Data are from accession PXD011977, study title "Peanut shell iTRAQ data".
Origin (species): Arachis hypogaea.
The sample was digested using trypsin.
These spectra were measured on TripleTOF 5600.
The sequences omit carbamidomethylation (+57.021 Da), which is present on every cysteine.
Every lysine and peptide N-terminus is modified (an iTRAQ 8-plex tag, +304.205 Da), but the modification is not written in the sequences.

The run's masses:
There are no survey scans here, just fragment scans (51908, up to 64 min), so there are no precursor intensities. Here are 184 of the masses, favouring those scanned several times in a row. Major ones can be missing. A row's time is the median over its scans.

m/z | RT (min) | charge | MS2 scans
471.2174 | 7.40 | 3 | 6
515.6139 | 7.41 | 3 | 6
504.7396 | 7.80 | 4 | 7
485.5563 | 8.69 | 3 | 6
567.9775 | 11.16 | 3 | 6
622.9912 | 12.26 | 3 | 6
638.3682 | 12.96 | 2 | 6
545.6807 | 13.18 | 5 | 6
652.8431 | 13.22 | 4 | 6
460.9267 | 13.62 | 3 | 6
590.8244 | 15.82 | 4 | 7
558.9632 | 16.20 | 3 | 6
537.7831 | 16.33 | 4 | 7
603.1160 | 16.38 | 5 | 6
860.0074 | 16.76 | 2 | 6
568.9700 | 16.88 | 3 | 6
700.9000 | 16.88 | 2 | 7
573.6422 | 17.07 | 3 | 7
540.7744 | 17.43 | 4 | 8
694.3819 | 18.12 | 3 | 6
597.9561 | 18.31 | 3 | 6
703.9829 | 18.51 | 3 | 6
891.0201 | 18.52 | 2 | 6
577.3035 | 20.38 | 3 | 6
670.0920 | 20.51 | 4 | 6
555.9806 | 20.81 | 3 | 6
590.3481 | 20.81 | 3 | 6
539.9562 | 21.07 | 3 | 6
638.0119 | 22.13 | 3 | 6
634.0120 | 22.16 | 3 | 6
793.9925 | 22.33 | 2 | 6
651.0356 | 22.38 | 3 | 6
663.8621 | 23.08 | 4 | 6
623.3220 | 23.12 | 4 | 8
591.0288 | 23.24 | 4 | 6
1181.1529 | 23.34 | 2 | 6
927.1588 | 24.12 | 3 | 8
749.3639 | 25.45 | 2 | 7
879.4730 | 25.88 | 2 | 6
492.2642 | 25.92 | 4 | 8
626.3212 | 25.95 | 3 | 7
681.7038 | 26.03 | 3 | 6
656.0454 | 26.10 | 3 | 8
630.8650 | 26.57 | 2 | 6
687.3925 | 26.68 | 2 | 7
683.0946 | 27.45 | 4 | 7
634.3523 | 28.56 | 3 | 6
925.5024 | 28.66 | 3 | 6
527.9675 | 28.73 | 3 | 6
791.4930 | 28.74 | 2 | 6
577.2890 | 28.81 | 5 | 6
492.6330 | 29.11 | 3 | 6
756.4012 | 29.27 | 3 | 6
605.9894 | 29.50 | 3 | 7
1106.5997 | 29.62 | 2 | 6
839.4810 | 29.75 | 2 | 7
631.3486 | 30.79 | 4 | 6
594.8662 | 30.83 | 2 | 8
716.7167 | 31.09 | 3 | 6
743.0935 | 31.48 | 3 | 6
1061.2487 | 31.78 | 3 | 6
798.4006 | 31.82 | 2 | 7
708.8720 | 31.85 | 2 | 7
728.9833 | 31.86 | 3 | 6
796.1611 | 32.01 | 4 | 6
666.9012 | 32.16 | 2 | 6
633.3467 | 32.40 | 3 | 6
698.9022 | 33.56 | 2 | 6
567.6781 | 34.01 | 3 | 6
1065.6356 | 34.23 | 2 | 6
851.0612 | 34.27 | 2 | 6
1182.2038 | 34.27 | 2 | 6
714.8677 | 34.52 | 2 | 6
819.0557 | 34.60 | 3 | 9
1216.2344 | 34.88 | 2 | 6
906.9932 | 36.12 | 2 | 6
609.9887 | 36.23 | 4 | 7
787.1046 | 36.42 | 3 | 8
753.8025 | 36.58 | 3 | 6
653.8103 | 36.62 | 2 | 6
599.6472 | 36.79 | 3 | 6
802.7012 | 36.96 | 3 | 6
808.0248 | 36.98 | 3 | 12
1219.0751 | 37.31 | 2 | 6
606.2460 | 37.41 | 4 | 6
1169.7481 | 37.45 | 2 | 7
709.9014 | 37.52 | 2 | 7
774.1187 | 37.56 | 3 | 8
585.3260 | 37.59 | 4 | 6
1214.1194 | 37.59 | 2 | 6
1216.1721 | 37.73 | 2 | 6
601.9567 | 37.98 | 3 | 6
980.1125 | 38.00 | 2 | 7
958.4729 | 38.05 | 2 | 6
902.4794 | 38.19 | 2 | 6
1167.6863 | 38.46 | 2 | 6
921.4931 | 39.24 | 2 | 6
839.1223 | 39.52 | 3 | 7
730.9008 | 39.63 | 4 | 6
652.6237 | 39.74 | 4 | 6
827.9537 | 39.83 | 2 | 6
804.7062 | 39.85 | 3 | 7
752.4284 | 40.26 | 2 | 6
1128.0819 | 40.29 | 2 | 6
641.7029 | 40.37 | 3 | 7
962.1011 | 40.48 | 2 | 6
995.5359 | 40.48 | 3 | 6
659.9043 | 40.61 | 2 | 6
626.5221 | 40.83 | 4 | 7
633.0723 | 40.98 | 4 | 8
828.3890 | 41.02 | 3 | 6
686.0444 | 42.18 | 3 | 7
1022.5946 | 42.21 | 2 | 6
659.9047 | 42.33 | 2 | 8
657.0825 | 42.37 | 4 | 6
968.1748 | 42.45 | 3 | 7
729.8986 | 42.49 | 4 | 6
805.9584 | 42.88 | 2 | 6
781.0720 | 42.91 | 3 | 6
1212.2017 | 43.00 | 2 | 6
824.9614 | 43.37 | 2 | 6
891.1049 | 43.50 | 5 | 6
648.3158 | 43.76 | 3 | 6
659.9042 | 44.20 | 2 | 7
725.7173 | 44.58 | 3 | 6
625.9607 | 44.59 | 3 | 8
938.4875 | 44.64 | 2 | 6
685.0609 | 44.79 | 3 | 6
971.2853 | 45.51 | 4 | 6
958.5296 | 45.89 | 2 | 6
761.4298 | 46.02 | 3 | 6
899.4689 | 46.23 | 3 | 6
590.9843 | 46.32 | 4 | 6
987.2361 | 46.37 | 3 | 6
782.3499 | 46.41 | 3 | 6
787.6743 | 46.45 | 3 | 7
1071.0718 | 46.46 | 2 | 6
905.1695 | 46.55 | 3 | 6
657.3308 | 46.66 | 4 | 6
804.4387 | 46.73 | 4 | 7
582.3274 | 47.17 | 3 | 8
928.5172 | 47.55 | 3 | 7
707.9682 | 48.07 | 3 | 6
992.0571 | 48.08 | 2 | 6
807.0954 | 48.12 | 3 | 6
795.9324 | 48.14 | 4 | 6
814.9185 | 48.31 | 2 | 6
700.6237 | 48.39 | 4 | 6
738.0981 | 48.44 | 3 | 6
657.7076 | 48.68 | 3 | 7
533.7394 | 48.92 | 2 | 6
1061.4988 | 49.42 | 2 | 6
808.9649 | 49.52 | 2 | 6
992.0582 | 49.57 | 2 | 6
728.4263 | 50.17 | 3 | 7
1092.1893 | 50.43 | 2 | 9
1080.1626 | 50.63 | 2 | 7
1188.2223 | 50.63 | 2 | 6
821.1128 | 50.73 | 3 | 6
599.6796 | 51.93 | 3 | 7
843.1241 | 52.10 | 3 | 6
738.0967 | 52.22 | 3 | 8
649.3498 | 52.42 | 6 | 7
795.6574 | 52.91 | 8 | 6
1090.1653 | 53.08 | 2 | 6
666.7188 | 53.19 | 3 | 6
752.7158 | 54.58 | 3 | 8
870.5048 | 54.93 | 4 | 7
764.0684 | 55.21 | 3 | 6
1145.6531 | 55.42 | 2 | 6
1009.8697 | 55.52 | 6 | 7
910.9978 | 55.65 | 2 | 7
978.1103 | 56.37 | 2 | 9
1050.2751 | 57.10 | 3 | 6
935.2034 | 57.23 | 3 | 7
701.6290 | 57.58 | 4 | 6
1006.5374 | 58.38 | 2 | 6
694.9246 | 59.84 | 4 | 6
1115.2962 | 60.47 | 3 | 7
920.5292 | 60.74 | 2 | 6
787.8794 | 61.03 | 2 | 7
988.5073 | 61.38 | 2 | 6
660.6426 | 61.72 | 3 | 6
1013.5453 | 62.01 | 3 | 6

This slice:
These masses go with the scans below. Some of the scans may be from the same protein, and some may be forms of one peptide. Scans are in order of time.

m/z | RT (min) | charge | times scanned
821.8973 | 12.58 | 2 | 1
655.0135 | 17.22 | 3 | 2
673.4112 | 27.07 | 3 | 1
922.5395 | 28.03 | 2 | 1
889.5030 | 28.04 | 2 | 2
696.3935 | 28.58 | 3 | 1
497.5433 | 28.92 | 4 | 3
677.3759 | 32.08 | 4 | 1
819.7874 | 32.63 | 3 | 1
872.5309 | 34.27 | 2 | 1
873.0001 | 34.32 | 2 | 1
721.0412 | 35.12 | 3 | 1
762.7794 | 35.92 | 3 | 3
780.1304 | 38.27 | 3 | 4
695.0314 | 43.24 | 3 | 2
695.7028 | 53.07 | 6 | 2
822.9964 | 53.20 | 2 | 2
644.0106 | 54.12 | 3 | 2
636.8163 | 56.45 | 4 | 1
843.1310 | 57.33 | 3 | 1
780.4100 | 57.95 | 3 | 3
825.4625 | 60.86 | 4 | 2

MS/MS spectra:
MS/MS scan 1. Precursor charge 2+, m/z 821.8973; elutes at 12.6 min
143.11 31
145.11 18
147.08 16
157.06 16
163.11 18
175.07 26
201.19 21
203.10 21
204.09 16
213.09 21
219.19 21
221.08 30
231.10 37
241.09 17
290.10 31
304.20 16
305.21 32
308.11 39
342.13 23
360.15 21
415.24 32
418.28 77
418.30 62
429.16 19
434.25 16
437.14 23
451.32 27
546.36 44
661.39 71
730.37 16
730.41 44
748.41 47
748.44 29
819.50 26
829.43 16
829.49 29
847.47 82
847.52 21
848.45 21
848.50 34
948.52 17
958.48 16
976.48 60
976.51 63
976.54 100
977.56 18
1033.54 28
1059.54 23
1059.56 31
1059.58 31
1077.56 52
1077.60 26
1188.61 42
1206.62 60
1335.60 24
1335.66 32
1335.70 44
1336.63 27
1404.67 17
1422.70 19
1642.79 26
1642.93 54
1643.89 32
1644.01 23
Assignments: no ion series assigned
Potential peptides: unassigned

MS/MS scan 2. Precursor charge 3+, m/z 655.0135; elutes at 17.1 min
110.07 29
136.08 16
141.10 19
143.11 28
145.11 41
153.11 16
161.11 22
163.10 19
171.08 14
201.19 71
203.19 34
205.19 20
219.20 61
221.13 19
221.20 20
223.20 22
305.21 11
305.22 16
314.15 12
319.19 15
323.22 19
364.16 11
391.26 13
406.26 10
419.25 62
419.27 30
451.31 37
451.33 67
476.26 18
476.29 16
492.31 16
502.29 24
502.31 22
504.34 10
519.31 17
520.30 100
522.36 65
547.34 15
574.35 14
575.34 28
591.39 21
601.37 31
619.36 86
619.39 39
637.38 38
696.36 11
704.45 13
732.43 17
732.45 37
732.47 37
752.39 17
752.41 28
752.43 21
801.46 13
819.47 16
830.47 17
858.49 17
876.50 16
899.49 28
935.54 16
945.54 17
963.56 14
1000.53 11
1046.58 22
Assignments:
522.36 y2 +AK
637.38 y3 +D
319.19 y3++
752.41 y4 +D
899.49 y5 +F
1000.53 y6 +T
419.25 b1 +N
520.30 b2 +T
619.36 b3 +V
732.45 b4 +L
819.47 b5 +S
876.50 b6 +G
963.56 b7 +S
502.29 b2-H2O
601.37 b3-H2O
801.46 b5-H2O
858.49 b6-H2O
945.54 b7-H2O
1046.58 b8-H2O
391.26 a1
492.31 a2
935.54 a7
Potential peptides: {"NTVLSGSTFDDAK": "confident, 99%"}
From: Thylakoid lumenal 17.4 kDa protein (Ahy_A08g037986, A0A445BSA5)

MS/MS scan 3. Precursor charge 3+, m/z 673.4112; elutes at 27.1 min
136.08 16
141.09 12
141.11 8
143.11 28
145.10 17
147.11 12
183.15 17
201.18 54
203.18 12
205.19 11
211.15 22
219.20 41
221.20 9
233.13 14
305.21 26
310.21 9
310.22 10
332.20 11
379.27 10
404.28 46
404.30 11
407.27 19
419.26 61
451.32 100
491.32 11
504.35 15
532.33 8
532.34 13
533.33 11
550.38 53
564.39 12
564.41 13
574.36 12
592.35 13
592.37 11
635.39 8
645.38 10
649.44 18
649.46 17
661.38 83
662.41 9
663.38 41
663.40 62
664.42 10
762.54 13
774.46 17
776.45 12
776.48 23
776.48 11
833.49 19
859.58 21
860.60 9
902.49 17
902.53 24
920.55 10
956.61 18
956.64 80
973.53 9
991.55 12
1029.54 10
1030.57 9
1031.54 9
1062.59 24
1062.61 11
Assignments:
451.32 y1 +K
550.38 y2 +V
649.46 y3 +V
762.54 y4 +L
859.58 y5 +P
956.64 y6 +P
404.28 b1 +V
491.32 b2 +S
592.37 b3 +T
663.40 b4 +A
776.48 b5 +L
833.49 b6 +G
920.55 b7 +S
1062.61 b9 +AA
574.36 b3-H2O
645.38 b4-H2O
902.53 b7-H2O
310.21 internal PLV
Potential peptides: {"VSTALGSAAPPLVVK": "confident, 99%"}
From: Dolichyl-diphosphooligosaccharide--protein glycosyltransferase subunit 2 (Ahy_A02g009127, A0A445EFV7)

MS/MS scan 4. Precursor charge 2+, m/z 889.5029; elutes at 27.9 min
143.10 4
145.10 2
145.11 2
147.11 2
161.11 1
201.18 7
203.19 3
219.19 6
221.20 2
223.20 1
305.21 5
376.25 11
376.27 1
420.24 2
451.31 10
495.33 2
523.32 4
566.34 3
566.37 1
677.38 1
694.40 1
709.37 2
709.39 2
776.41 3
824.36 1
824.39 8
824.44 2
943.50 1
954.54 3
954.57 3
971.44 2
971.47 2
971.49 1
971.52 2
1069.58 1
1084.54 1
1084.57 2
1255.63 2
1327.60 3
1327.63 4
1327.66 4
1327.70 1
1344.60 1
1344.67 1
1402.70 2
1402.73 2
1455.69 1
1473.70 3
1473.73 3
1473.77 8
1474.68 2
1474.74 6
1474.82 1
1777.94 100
Assignments:
451.31 y1 +K
566.34 y2 +D
694.40 y3 +Q
954.57 y5 +FL
1069.58 y6 +D
1255.63 y8 +GE
1402.70 y9 +F
376.25 b1 +A
523.32 b2 +F
709.39 b4 +GE
824.39 b5 +D
971.47 b6 +F
1084.57 b7 +L
1327.66 b9 +QD
677.38 y3-NH3
495.33 a2
1777.94 precursor
305.21 tag ion
Potential peptides: {"AFGEDFLQDK": "confident, 99%"}
From: Protein disulfide-isomerase (Ahy_B08g094091, A0A444Y833)

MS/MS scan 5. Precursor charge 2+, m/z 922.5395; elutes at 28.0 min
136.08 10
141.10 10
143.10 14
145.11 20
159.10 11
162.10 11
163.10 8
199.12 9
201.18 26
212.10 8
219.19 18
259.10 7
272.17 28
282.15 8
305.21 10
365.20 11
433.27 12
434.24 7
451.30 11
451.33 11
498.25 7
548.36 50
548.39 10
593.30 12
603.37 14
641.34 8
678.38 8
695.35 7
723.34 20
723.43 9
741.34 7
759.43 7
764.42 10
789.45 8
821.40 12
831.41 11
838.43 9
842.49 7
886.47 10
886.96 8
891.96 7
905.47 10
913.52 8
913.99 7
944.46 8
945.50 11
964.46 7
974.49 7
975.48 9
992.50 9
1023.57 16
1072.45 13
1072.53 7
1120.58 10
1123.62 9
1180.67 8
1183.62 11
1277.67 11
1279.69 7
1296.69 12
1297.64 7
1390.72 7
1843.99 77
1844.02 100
Assignments:
451.33 y1 +K
548.36 y2 +P
433.27 b1 +Q
603.37 b3 +GL
789.45 b4 +W
1183.62 b8
1296.69 b9 +I
913.52 precursor-H2O++
136.08 imm(Y)
Potential peptides: {"QGLWGSYSIPK": "confident, 98%"}
From: Glucose/Sorbosone dehydrogenase domain-containing protein (Ahy_B01g057060, A0A445B069)

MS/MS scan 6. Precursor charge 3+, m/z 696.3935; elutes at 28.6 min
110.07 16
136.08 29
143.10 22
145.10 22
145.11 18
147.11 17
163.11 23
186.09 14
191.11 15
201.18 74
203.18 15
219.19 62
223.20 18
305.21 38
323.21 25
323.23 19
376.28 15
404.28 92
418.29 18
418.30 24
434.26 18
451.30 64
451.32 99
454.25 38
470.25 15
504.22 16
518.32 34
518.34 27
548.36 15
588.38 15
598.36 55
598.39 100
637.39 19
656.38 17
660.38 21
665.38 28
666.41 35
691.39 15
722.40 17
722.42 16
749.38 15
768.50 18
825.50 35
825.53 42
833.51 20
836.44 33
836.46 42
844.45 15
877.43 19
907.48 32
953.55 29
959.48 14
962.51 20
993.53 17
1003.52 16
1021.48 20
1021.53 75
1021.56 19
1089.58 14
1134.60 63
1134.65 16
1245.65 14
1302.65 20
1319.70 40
Assignments:
451.32 y1 +K
598.39 y2 +F
768.50 y4 +AV
825.53 y5 +G
953.55 y6 +Q
404.28 b1 +V
518.32 b2 +N
665.38 b3 +F
722.42 b4 +G
836.46 b5 +N
907.48 b6 +A
1021.53 b7 +N
1134.60 b8 +L
1319.70 b10 +QG
1003.52 b7-H2O
1245.65 b9-NH3
1302.65 b10-NH3
376.28 a1
637.39 a3
Potential peptides: {"VNFGNANLQGAVFK": "confident, 99%"}
From: Thylakoid lumenal 17.4 kDa protein (Ahy_A08g037986, A0A445BSA5)

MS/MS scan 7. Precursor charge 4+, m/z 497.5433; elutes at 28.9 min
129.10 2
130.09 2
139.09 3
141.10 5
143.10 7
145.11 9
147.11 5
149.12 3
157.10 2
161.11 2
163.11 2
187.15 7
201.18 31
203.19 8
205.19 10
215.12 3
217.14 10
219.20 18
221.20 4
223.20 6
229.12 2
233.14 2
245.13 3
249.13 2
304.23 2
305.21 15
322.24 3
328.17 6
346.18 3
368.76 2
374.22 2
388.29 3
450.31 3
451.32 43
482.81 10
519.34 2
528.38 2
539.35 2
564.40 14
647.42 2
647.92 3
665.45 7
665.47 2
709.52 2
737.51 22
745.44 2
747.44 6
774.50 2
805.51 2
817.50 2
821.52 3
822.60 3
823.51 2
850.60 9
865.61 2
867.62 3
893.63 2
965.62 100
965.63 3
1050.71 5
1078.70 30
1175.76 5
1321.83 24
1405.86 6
Assignments: no ion series assigned
Potential peptides: unassigned

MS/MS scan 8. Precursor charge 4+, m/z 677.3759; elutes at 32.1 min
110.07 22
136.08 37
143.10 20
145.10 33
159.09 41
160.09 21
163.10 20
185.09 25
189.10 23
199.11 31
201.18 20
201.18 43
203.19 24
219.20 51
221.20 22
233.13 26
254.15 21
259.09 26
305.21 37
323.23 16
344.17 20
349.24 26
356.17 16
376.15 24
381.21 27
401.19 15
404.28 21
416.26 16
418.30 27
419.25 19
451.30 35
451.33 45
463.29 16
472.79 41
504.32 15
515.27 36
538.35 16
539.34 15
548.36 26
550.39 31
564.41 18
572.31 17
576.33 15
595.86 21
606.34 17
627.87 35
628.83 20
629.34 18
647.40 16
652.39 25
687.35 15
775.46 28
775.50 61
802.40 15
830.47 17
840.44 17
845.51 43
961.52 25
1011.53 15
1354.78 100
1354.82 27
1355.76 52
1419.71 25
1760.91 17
Assignments:
451.33 y1 +K
564.41 y2 +L
463.29 b2 +GT
515.27 b7++
628.83 b9++ +LN
1419.71 b10 +Y
802.40 b12++ +PS
830.47 y12-H2O++
1011.53 b7-H2O
110.07 imm(H)
136.08 imm(Y)
305.21 tag ion
Potential peptides: {"GTHSINDLNYPSITLPDLK": "leaning, 75%"}
From: Subtilisin-like protease (Ahy_B04g073500, A0A444ZQJ8), if the peptide is right

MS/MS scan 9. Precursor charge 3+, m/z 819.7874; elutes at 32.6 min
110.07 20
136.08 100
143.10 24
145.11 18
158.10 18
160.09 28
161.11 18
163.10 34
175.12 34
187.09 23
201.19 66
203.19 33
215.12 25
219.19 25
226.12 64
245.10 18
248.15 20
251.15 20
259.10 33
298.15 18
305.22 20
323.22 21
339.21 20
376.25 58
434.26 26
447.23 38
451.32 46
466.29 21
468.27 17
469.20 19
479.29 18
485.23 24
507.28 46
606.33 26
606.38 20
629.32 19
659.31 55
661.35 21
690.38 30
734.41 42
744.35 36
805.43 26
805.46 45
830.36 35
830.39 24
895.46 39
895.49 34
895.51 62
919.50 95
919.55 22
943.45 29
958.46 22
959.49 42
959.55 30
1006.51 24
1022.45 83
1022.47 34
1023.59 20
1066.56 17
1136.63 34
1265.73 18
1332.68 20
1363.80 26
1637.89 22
Assignments:
175.12 y1 +R
959.49 y8
376.25 b1 +A
507.28 b2 +M
734.41 b4 +VQ
805.46 b5 +A
919.50 b6 +N
215.12 y2-NH3
895.49 y8-CH4SO
1136.63 y10-CH4SO
479.29 a2
Potential peptides: {"AMVQANPQILQPM[Oxidation]LQELGR": "fairly confident, 90%"}
From: DNA repair protein RAD23 (Ahy_A04g017094, A0A445D9W3)

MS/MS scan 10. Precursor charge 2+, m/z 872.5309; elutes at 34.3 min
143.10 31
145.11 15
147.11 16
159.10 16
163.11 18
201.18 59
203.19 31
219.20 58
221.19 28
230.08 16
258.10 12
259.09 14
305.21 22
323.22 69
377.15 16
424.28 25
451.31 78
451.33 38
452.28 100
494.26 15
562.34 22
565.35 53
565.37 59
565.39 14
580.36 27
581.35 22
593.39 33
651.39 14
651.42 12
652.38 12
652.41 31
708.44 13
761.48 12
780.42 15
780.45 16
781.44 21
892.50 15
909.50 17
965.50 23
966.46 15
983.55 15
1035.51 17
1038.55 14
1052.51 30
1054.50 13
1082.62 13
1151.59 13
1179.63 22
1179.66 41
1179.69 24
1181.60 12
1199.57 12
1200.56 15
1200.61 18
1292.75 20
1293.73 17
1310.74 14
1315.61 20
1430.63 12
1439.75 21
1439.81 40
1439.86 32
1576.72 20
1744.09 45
Assignments:
593.39 y3 +AAK
983.55 y6 +FQD
1082.62 y7 +V
1179.66 y8 +P
1292.75 y9 +L
452.28 b1 +F
565.37 b2 +L
761.48 b4 +PV
1293.73 b9
424.28 a1
305.21 tag ion
Potential peptides: {"FLPVFQDAAK": "confident, 99%"}
From: Protein disulfide-isomerase (Ahy_B08g094091, A0A444Y833)

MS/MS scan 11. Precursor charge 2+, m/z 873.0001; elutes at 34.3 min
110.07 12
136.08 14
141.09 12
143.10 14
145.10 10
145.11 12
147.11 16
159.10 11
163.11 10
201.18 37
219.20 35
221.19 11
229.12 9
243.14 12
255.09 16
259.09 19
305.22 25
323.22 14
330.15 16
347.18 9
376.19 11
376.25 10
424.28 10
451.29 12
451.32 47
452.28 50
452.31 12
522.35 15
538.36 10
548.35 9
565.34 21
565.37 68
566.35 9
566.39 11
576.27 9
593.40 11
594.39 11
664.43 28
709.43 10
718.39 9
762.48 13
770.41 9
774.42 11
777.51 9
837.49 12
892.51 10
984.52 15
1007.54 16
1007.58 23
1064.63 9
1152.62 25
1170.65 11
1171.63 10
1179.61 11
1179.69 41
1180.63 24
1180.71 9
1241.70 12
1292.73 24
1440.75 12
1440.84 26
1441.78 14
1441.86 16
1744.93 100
Against scan 10, this peptide measures about 0.94 Da heavier. Recurring here: scan 10's b1, b2 and y3.
Assignments:
451.32 y1 +K
522.35 y2 +A
593.40 y3 +A
984.52 y6 +FQ[Deamidated]D
1180.63 y8 +PV
452.28 b1 +F
565.37 b2 +L
1152.62 b7
424.28 a1
376.19 internal VFQ[Deamidated]
Potential peptides: {"FLPVFQ[Deamidated]DAAK": "fairly confident, 95%"}
From: Protein disulfide-isomerase (Ahy_B08g094091, A0A444Y833)

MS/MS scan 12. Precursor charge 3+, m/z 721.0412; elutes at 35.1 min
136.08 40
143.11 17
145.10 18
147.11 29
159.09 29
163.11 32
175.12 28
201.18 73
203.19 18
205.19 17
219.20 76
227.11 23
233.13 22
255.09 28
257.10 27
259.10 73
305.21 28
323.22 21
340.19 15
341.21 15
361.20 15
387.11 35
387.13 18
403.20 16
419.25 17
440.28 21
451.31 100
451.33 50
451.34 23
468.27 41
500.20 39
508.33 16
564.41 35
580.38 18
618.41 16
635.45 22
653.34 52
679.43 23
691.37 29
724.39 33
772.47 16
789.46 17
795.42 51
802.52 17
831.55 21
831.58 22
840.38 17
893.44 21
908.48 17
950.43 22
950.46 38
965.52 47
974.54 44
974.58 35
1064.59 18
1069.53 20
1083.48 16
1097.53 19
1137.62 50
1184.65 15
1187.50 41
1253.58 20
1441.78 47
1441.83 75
Assignments:
175.12 y1 +R
653.34 y5
795.42 y7 +AA
965.52 y9 +GI
1064.59 y10 +V
419.25 b1 +N
691.37 b4 +SGQ
893.44 b6 +SD
950.46 b7 +G
1097.53 b8 +F
1253.58 b10 +VG
1069.53 a8
136.08 imm(Y)
305.21 tag ion
Potential peptides: {"NSGQSDGFVGIAAPYFAR": "confident, 99%"}
From: Uncharacterized protein (Ahy_B01g053320, A0A445ARK6)

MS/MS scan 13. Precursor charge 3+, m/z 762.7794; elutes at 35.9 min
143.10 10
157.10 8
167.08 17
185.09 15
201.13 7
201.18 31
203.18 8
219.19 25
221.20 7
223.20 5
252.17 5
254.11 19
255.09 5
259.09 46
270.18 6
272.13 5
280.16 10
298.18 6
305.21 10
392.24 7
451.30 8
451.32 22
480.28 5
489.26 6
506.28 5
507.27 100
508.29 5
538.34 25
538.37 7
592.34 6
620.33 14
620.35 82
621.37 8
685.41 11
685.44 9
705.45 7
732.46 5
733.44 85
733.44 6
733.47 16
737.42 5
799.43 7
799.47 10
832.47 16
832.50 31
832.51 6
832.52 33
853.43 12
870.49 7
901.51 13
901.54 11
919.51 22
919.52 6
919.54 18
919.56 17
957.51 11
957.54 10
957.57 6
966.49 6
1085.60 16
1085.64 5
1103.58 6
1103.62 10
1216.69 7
Assignments:
451.32 y1 +K
685.41 y3 +FS
799.47 y4 +N
870.49 y5 +A
957.54 y6 +S
592.34 y8++ +IL
507.27 b2 +SD
620.35 b3 +I
733.44 b4 +I
832.51 b5 +V
919.54 b6 +S
1103.62 b8 +PS
1216.69 b9 +I
489.26 b2-H2O
901.54 b6-H2O
1085.60 b8-H2O
705.45 a4
280.16 internal PSI-H2O
298.18 internal PSI
305.21 tag ion
Potential peptides: {"SDIIVSPSILSANFSK": "confident, 99%"}
From: ribulose-phosphate 3-epimerase (Ahy_A01g000120, A0A445EJH9)

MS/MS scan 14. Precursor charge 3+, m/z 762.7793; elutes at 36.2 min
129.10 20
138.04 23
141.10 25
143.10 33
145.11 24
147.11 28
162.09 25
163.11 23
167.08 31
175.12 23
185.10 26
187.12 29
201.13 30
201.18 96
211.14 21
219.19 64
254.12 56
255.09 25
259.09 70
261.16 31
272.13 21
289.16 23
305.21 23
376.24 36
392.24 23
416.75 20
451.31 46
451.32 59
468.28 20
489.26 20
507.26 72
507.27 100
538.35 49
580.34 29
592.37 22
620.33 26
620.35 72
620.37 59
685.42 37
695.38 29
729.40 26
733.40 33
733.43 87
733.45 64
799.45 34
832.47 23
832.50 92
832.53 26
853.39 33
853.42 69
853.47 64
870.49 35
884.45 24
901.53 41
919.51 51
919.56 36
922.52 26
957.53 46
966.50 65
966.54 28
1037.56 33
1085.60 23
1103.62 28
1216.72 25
The same precursor as scan 13 and at about the same time. Recurring here: scan 13's b5, b8, b9, y1, y3, y4, y5 and y6.
Assignments:
451.32 y1 +K
538.35 y2 +S
685.42 y3 +F
799.45 y4 +N
870.49 y5 +A
957.53 y6 +S
392.24 b1 +S
507.27 b2 +D
620.35 b3 +I
733.43 b4 +I
832.50 b5 +V
919.56 b6 +S
1103.62 b8 +PS
1216.72 b9 +I
261.16 y2-NH3++
853.47 y5-NH3
489.26 b2-H2O
901.53 b6-H2O
1085.60 b8-H2O
305.21 tag ion
Potential peptides: {"SDIIVSPSILSANFSK": "confident, 99%"}
From: ribulose-phosphate 3-epimerase (Ahy_A01g000120, A0A445EJH9)

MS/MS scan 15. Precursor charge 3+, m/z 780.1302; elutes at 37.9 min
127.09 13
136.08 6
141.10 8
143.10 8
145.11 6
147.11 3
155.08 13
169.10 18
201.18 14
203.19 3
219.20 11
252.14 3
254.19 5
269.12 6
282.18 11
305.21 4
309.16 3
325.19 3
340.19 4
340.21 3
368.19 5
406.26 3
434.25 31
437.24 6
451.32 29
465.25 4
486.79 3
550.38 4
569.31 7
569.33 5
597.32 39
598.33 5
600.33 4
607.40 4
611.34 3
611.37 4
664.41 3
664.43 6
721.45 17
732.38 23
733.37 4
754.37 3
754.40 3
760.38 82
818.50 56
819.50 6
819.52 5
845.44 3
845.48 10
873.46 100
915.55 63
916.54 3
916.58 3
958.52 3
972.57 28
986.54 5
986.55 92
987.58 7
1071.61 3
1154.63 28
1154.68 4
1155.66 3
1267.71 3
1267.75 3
Assignments:
451.32 y1 +K
550.38 y2 +V
607.40 y3 +G
664.43 y4 +G
721.45 y5 +G
818.50 y6 +P
915.55 y7 +P
972.57 y8 +G
486.79 y8++
434.25 b1 +E
597.32 b2 +Y
760.38 b3 +Y
873.46 b4 +I
986.55 b5 +L
1154.63 b7 +PA
1267.71 b8 +I
406.26 a1
732.38 a3
252.14 internal GPP
269.12 internal PGGG
368.19 internal PGGGV
465.25 internal PPGGGV
Potential peptides: {"EYYILPAIVGPPGGGVK": "confident, 99%"}
From: Uncharacterized protein (Ahy_B05g074262, A0A444YYD4)

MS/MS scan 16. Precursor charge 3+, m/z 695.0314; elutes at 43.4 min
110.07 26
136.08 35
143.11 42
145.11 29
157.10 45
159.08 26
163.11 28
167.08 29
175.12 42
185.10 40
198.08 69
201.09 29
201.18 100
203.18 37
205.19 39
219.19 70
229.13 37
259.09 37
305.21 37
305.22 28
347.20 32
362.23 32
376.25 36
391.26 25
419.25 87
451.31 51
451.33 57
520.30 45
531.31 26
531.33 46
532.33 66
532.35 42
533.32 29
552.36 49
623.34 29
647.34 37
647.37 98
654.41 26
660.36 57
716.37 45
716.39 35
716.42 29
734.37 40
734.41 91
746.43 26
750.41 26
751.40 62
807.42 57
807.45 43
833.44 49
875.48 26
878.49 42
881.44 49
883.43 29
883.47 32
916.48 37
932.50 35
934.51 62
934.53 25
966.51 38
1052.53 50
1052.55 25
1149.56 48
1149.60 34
Assignments:
175.12 y1 +R
347.20 y3 +TA
531.33 y5 +AL
660.36 y6 +E
807.45 y7 +F
878.49 y8 +A
1052.55 y10 +SS
1149.60 y11 +P
419.25 b1 +N
532.35 b2 +I
647.37 b3 +D
734.41 b4 +S
934.51 b6 +LS
229.13 y2-NH3
716.39 b4-H2O
391.26 a1
Potential peptides: {"NIDSLSPSSAFEALTAR": "confident, 99%"}
From: NAD(+) diphosphatase (Ahy_B10g100660, A0A444WXE9)

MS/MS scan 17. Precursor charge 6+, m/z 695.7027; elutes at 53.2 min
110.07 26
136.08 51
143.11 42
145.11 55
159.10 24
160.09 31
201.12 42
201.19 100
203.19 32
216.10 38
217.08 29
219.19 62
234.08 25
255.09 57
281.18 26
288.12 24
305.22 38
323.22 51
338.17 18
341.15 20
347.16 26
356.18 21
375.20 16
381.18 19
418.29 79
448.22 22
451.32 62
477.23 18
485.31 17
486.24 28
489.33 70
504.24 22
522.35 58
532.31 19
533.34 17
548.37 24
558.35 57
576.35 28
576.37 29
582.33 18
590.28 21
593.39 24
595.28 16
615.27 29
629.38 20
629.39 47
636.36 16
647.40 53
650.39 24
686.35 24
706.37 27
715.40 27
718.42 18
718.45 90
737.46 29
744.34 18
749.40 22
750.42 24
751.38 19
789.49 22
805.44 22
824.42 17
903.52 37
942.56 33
Assignments: no ion series assigned
Potential peptides: none found

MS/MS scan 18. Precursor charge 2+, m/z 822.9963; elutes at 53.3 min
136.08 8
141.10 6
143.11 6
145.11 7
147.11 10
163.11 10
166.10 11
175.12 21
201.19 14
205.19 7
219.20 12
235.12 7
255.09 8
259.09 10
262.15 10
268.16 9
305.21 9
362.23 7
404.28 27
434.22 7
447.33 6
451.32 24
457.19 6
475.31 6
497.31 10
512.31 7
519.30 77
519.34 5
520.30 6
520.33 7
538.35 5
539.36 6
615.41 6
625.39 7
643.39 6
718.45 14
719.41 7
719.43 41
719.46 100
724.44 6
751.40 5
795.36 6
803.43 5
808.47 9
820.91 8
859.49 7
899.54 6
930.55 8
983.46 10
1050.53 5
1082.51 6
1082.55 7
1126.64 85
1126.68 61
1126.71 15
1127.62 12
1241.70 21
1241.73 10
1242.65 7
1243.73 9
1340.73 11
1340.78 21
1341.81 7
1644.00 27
Assignments:
175.12 y1 +R
859.49 y7
930.55 y8 +A
1126.68 y10 +PV
1241.70 y11 +D
404.28 b1 +V
519.30 b2 +D
899.54 b6
268.16 internal PVA
Potential peptides: {"VDPVAIMLVIDR": "confident, 99%"}
From: NAD(+) diphosphatase (Ahy_B10g100660, A0A444WXE9)

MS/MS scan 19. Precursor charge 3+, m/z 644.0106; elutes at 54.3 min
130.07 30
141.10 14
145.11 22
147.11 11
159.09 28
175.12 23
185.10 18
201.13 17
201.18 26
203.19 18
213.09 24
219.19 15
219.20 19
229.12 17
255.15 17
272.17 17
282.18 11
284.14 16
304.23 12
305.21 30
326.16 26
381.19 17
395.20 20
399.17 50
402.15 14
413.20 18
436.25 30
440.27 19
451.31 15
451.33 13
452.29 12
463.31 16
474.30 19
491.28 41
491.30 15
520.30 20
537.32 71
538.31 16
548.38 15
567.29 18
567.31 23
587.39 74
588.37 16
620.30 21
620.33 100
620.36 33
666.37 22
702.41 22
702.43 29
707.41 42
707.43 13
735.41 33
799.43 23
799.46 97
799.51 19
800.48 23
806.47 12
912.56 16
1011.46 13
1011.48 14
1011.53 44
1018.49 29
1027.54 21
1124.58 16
Assignments:
175.12 y1 +R
474.30 y4 +SVI
587.39 y5 +L
702.41 y6 +D
799.46 y7 +P
912.56 y8 +L
491.30 b1 +W
620.33 b2 +E
1018.49 b5 +PWD
463.31 a1
413.20 internal PDLS
159.09 imm(W)
305.21 tag ion
Potential peptides: {"WEPWDLPDLSVIR": "confident, 99%"}
From: NAC domain-containing protein (Ahy_A10g048893, A0A445B690)

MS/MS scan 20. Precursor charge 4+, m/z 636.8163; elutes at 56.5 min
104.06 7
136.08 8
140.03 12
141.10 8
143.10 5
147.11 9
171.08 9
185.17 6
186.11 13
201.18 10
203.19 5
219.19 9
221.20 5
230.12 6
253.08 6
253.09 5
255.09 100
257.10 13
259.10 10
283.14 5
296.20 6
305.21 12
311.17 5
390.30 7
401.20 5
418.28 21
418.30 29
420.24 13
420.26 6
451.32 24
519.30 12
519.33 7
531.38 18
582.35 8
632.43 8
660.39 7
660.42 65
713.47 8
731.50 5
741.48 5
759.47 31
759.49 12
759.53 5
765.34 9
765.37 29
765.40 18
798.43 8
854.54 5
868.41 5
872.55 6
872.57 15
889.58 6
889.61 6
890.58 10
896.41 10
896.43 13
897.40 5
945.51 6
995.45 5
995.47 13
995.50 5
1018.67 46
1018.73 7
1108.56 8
Assignments:
451.32 y1 +K
582.35 y2 +M
798.43 y4 +DT
420.24 b1 +D
519.30 b2 +V
765.37 b4 +MD
896.41 b5 +M
995.47 b6 +V
1108.56 b7 +L
136.08 imm(Y)
305.21 tag ion
Potential peptides: {"DVMDMVLVTQYFDTMK": "confident, 99%"}
From: a variant or close relative of Band 7 domain-containing protein (Ahy_A04g017727, A0A445DBZ0)

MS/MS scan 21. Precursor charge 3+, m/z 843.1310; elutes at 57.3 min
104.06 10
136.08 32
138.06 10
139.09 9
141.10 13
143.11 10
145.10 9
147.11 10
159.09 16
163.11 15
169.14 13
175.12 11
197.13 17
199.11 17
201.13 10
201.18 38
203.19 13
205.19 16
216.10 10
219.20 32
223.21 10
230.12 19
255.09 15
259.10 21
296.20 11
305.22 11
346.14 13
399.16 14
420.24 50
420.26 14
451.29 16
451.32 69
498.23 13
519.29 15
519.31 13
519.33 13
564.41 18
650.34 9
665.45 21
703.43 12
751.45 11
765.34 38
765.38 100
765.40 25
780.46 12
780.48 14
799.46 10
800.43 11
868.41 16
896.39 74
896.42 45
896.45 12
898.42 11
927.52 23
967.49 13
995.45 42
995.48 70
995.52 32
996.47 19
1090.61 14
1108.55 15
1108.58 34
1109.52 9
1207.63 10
Assignments:
451.32 y1 +K
564.41 y2 +L
665.45 y3 +T
780.48 y4 +D
1090.61 y6 +YF
420.24 b1 +D
519.31 b2 +V
650.34 b3 +M
765.38 b4 +D
896.42 b5 +M
995.48 b6 +V
1108.58 b7 +L
1207.63 b8 +V
995.52 y14-H2O++
201.13 internal VT
230.12 internal TQ
346.14 internal VMD
104.06 imm(M)
136.08 imm(Y)
Potential peptides: {"DVMDMVLVTQYFDTLK picked at isotope +1": "fairly confident, 95%"}
From: a variant or close relative of Band 7 domain-containing protein (Ahy_A04g017727, A0A445DBZ0)

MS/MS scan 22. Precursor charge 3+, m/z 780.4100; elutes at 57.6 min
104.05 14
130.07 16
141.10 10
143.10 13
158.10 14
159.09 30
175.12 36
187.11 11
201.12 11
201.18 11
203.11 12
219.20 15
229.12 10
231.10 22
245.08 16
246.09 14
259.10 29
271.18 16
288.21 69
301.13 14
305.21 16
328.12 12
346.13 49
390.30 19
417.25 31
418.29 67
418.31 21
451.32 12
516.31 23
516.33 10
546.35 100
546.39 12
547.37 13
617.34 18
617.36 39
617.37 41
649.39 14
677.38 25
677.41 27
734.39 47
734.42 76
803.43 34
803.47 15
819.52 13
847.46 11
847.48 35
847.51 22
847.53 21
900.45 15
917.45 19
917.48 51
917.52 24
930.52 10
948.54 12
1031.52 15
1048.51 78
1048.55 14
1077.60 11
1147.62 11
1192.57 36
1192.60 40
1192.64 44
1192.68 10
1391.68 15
Assignments:
175.12 y1 +R
288.21 y2 +L
417.25 y3 +E
516.31 y4 +V
617.36 y5 +T
803.43 y6 +W
917.48 y7 +N
1048.51 y8 +M
1391.68 y11 +EDV
418.29 b1 +L
546.35 b2 +Q
677.41 b3 +M
734.42 b4 +G
847.51 b5 +I
948.54 b6 +T
1077.60 b7 +E
1192.64 b8 +D
271.18 y2-NH3
900.45 y7-NH3
1031.52 y8-NH3
390.30 a1
201.12 internal TV
231.10 internal TE
245.08 internal ED
301.13 internal NW
346.13 internal TED
104.05 imm(M)
159.09 imm(W)
Potential peptides: {"LQMGITEDVMNWTVELR": "confident, 99%"}
From: Branched-chain-amino-acid aminotransferase (Ahy_B05g079749, A0A444ZAT6)

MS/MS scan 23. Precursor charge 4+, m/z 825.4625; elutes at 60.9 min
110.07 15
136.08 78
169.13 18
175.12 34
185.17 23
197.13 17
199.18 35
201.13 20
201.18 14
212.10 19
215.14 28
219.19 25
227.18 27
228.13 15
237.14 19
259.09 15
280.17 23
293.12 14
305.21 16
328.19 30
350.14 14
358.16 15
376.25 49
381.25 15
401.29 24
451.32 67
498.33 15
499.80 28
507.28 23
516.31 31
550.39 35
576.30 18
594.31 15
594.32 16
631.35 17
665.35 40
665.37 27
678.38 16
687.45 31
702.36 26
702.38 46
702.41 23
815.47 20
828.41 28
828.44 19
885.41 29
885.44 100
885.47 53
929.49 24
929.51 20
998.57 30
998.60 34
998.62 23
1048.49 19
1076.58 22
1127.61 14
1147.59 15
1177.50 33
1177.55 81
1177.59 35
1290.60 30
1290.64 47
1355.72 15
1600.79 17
Assignments:
451.32 y1 +K
550.39 y2 +V
687.45 y3 +H
998.60 y6 +PDV
499.80 y6++
1355.72 y9 +DIE
678.38 y9++
376.25 b1 +A
507.28 b2 +M
594.32 b3 +S
665.35 b4 +A
828.44 b5 +Y
885.44 b6 +G
1177.55 b8 +YE
1290.64 b9 +I
576.30 b3-H2O
1600.79 b12-H2O
197.13 internal TL-H2O
215.14 internal TL
227.18 internal LI
228.13 internal VQ
328.19 internal IVD
358.16 internal DIE
136.08 imm(Y)
305.21 tag ion
Potential peptides: {"AMSAYGYEIVQTLIVDIEPDVHVK": "confident, 99%"}
From: Band 7 domain-containing protein (Ahy_A04g017727, A0A445DBZ0)

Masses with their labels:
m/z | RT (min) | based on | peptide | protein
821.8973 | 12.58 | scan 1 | no label | -
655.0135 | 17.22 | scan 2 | NTVLSGSTFDDAK | Thylakoid lumenal 17.4 kDa protein (A0A445BSA5)
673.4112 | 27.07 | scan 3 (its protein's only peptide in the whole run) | VSTALGSAAPPLVVK | Dolichyl-diphosphooligosaccharide--protein glycosyltransferase subunit 2 (A0A445EFV7) (rests on one peptide)
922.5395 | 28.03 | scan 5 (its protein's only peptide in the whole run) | QGLWGSYSIPK | Glucose/Sorbosone dehydrogenase domain-containing protein (A0A445B069) (rests on one peptide)
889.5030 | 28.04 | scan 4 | AFGEDFLQDK | Protein disulfide-isomerase (A0A444Y833)
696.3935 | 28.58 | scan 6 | VNFGNANLQGAVFK | Thylakoid lumenal 17.4 kDa protein (A0A445BSA5)
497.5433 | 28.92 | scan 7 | no label | -
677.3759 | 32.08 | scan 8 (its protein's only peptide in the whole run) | GTHSINDLNYPSITLPDLK (uncertain) | Subtilisin-like protease (A0A444ZQJ8), if the peptide is right (rests on one peptide)
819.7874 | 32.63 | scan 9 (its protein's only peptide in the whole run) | AMVQANPQILQPM[Oxidation]LQELGR | DNA repair protein RAD23 (A0A445D9W3) (rests on one peptide)
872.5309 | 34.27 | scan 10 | FLPVFQDAAK | Protein disulfide-isomerase (A0A444Y833)
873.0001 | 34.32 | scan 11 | FLPVFQ[Deamidated]DAAK | Protein disulfide-isomerase (A0A444Y833)
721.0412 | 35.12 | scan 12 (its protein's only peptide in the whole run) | NSGQSDGFVGIAAPYFAR | Uncharacterized protein (A0A445ARK6) (rests on one peptide)
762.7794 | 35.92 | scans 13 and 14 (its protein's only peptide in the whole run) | SDIIVSPSILSANFSK | ribulose-phosphate 3-epimerase (A0A445EJH9) (rests on one peptide)
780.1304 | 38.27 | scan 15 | EYYILPAIVGPPGGGVK | Uncharacterized protein (A0A444YYD4)
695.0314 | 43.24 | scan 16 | NIDSLSPSSAFEALTAR | NAD(+) diphosphatase (A0A444WXE9)
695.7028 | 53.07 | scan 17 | no label | -
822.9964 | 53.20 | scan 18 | VDPVAIMLVIDR | NAD(+) diphosphatase (A0A444WXE9)
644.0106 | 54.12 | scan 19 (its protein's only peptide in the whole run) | WEPWDLPDLSVIR | NAC domain-containing protein (A0A445B690) (rests on one peptide)
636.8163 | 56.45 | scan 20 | DVMDMVLVTQYFDTMK | a variant or close relative of Band 7 domain-containing protein (A0A445DBZ0)
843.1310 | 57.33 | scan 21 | DVMDMVLVTQYFDTLK picked at isotope +1 | a variant or close relative of Band 7 domain-containing protein (A0A445DBZ0)
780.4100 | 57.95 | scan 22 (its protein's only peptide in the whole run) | LQMGITEDVMNWTVELR | Branched-chain-amino-acid aminotransferase (A0A444ZAT6) (rests on one peptide)
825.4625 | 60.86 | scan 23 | AMSAYGYEIVQTLIVDIEPDVHVK | Band 7 domain-containing protein (A0A445DBZ0)

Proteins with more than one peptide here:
- Scans 2 and 6: 2 peptides of Thylakoid lumenal 17.4 kDa protein (Ahy_A08g037986, A0A445BSA5). These scans cover residues 200-226 of its 263 residues.
- Scans 4, 10 and 11: 2 peptides of Protein disulfide-isomerase (Ahy_B08g094091, A0A444Y833). These scans cover residues 341-350 and 410-419 of its 586 residues.
- Scans 16 and 18: 2 peptides of NAD(+) diphosphatase (Ahy_B10g100660, A0A444WXE9). These scans cover residues 73-89 and 256-267 of its 451 residues.
- Scans 20, 21 and 23: 3 peptides of Band 7 domain-containing protein (Ahy_A04g017727, A0A445DBZ0) or of its close relatives.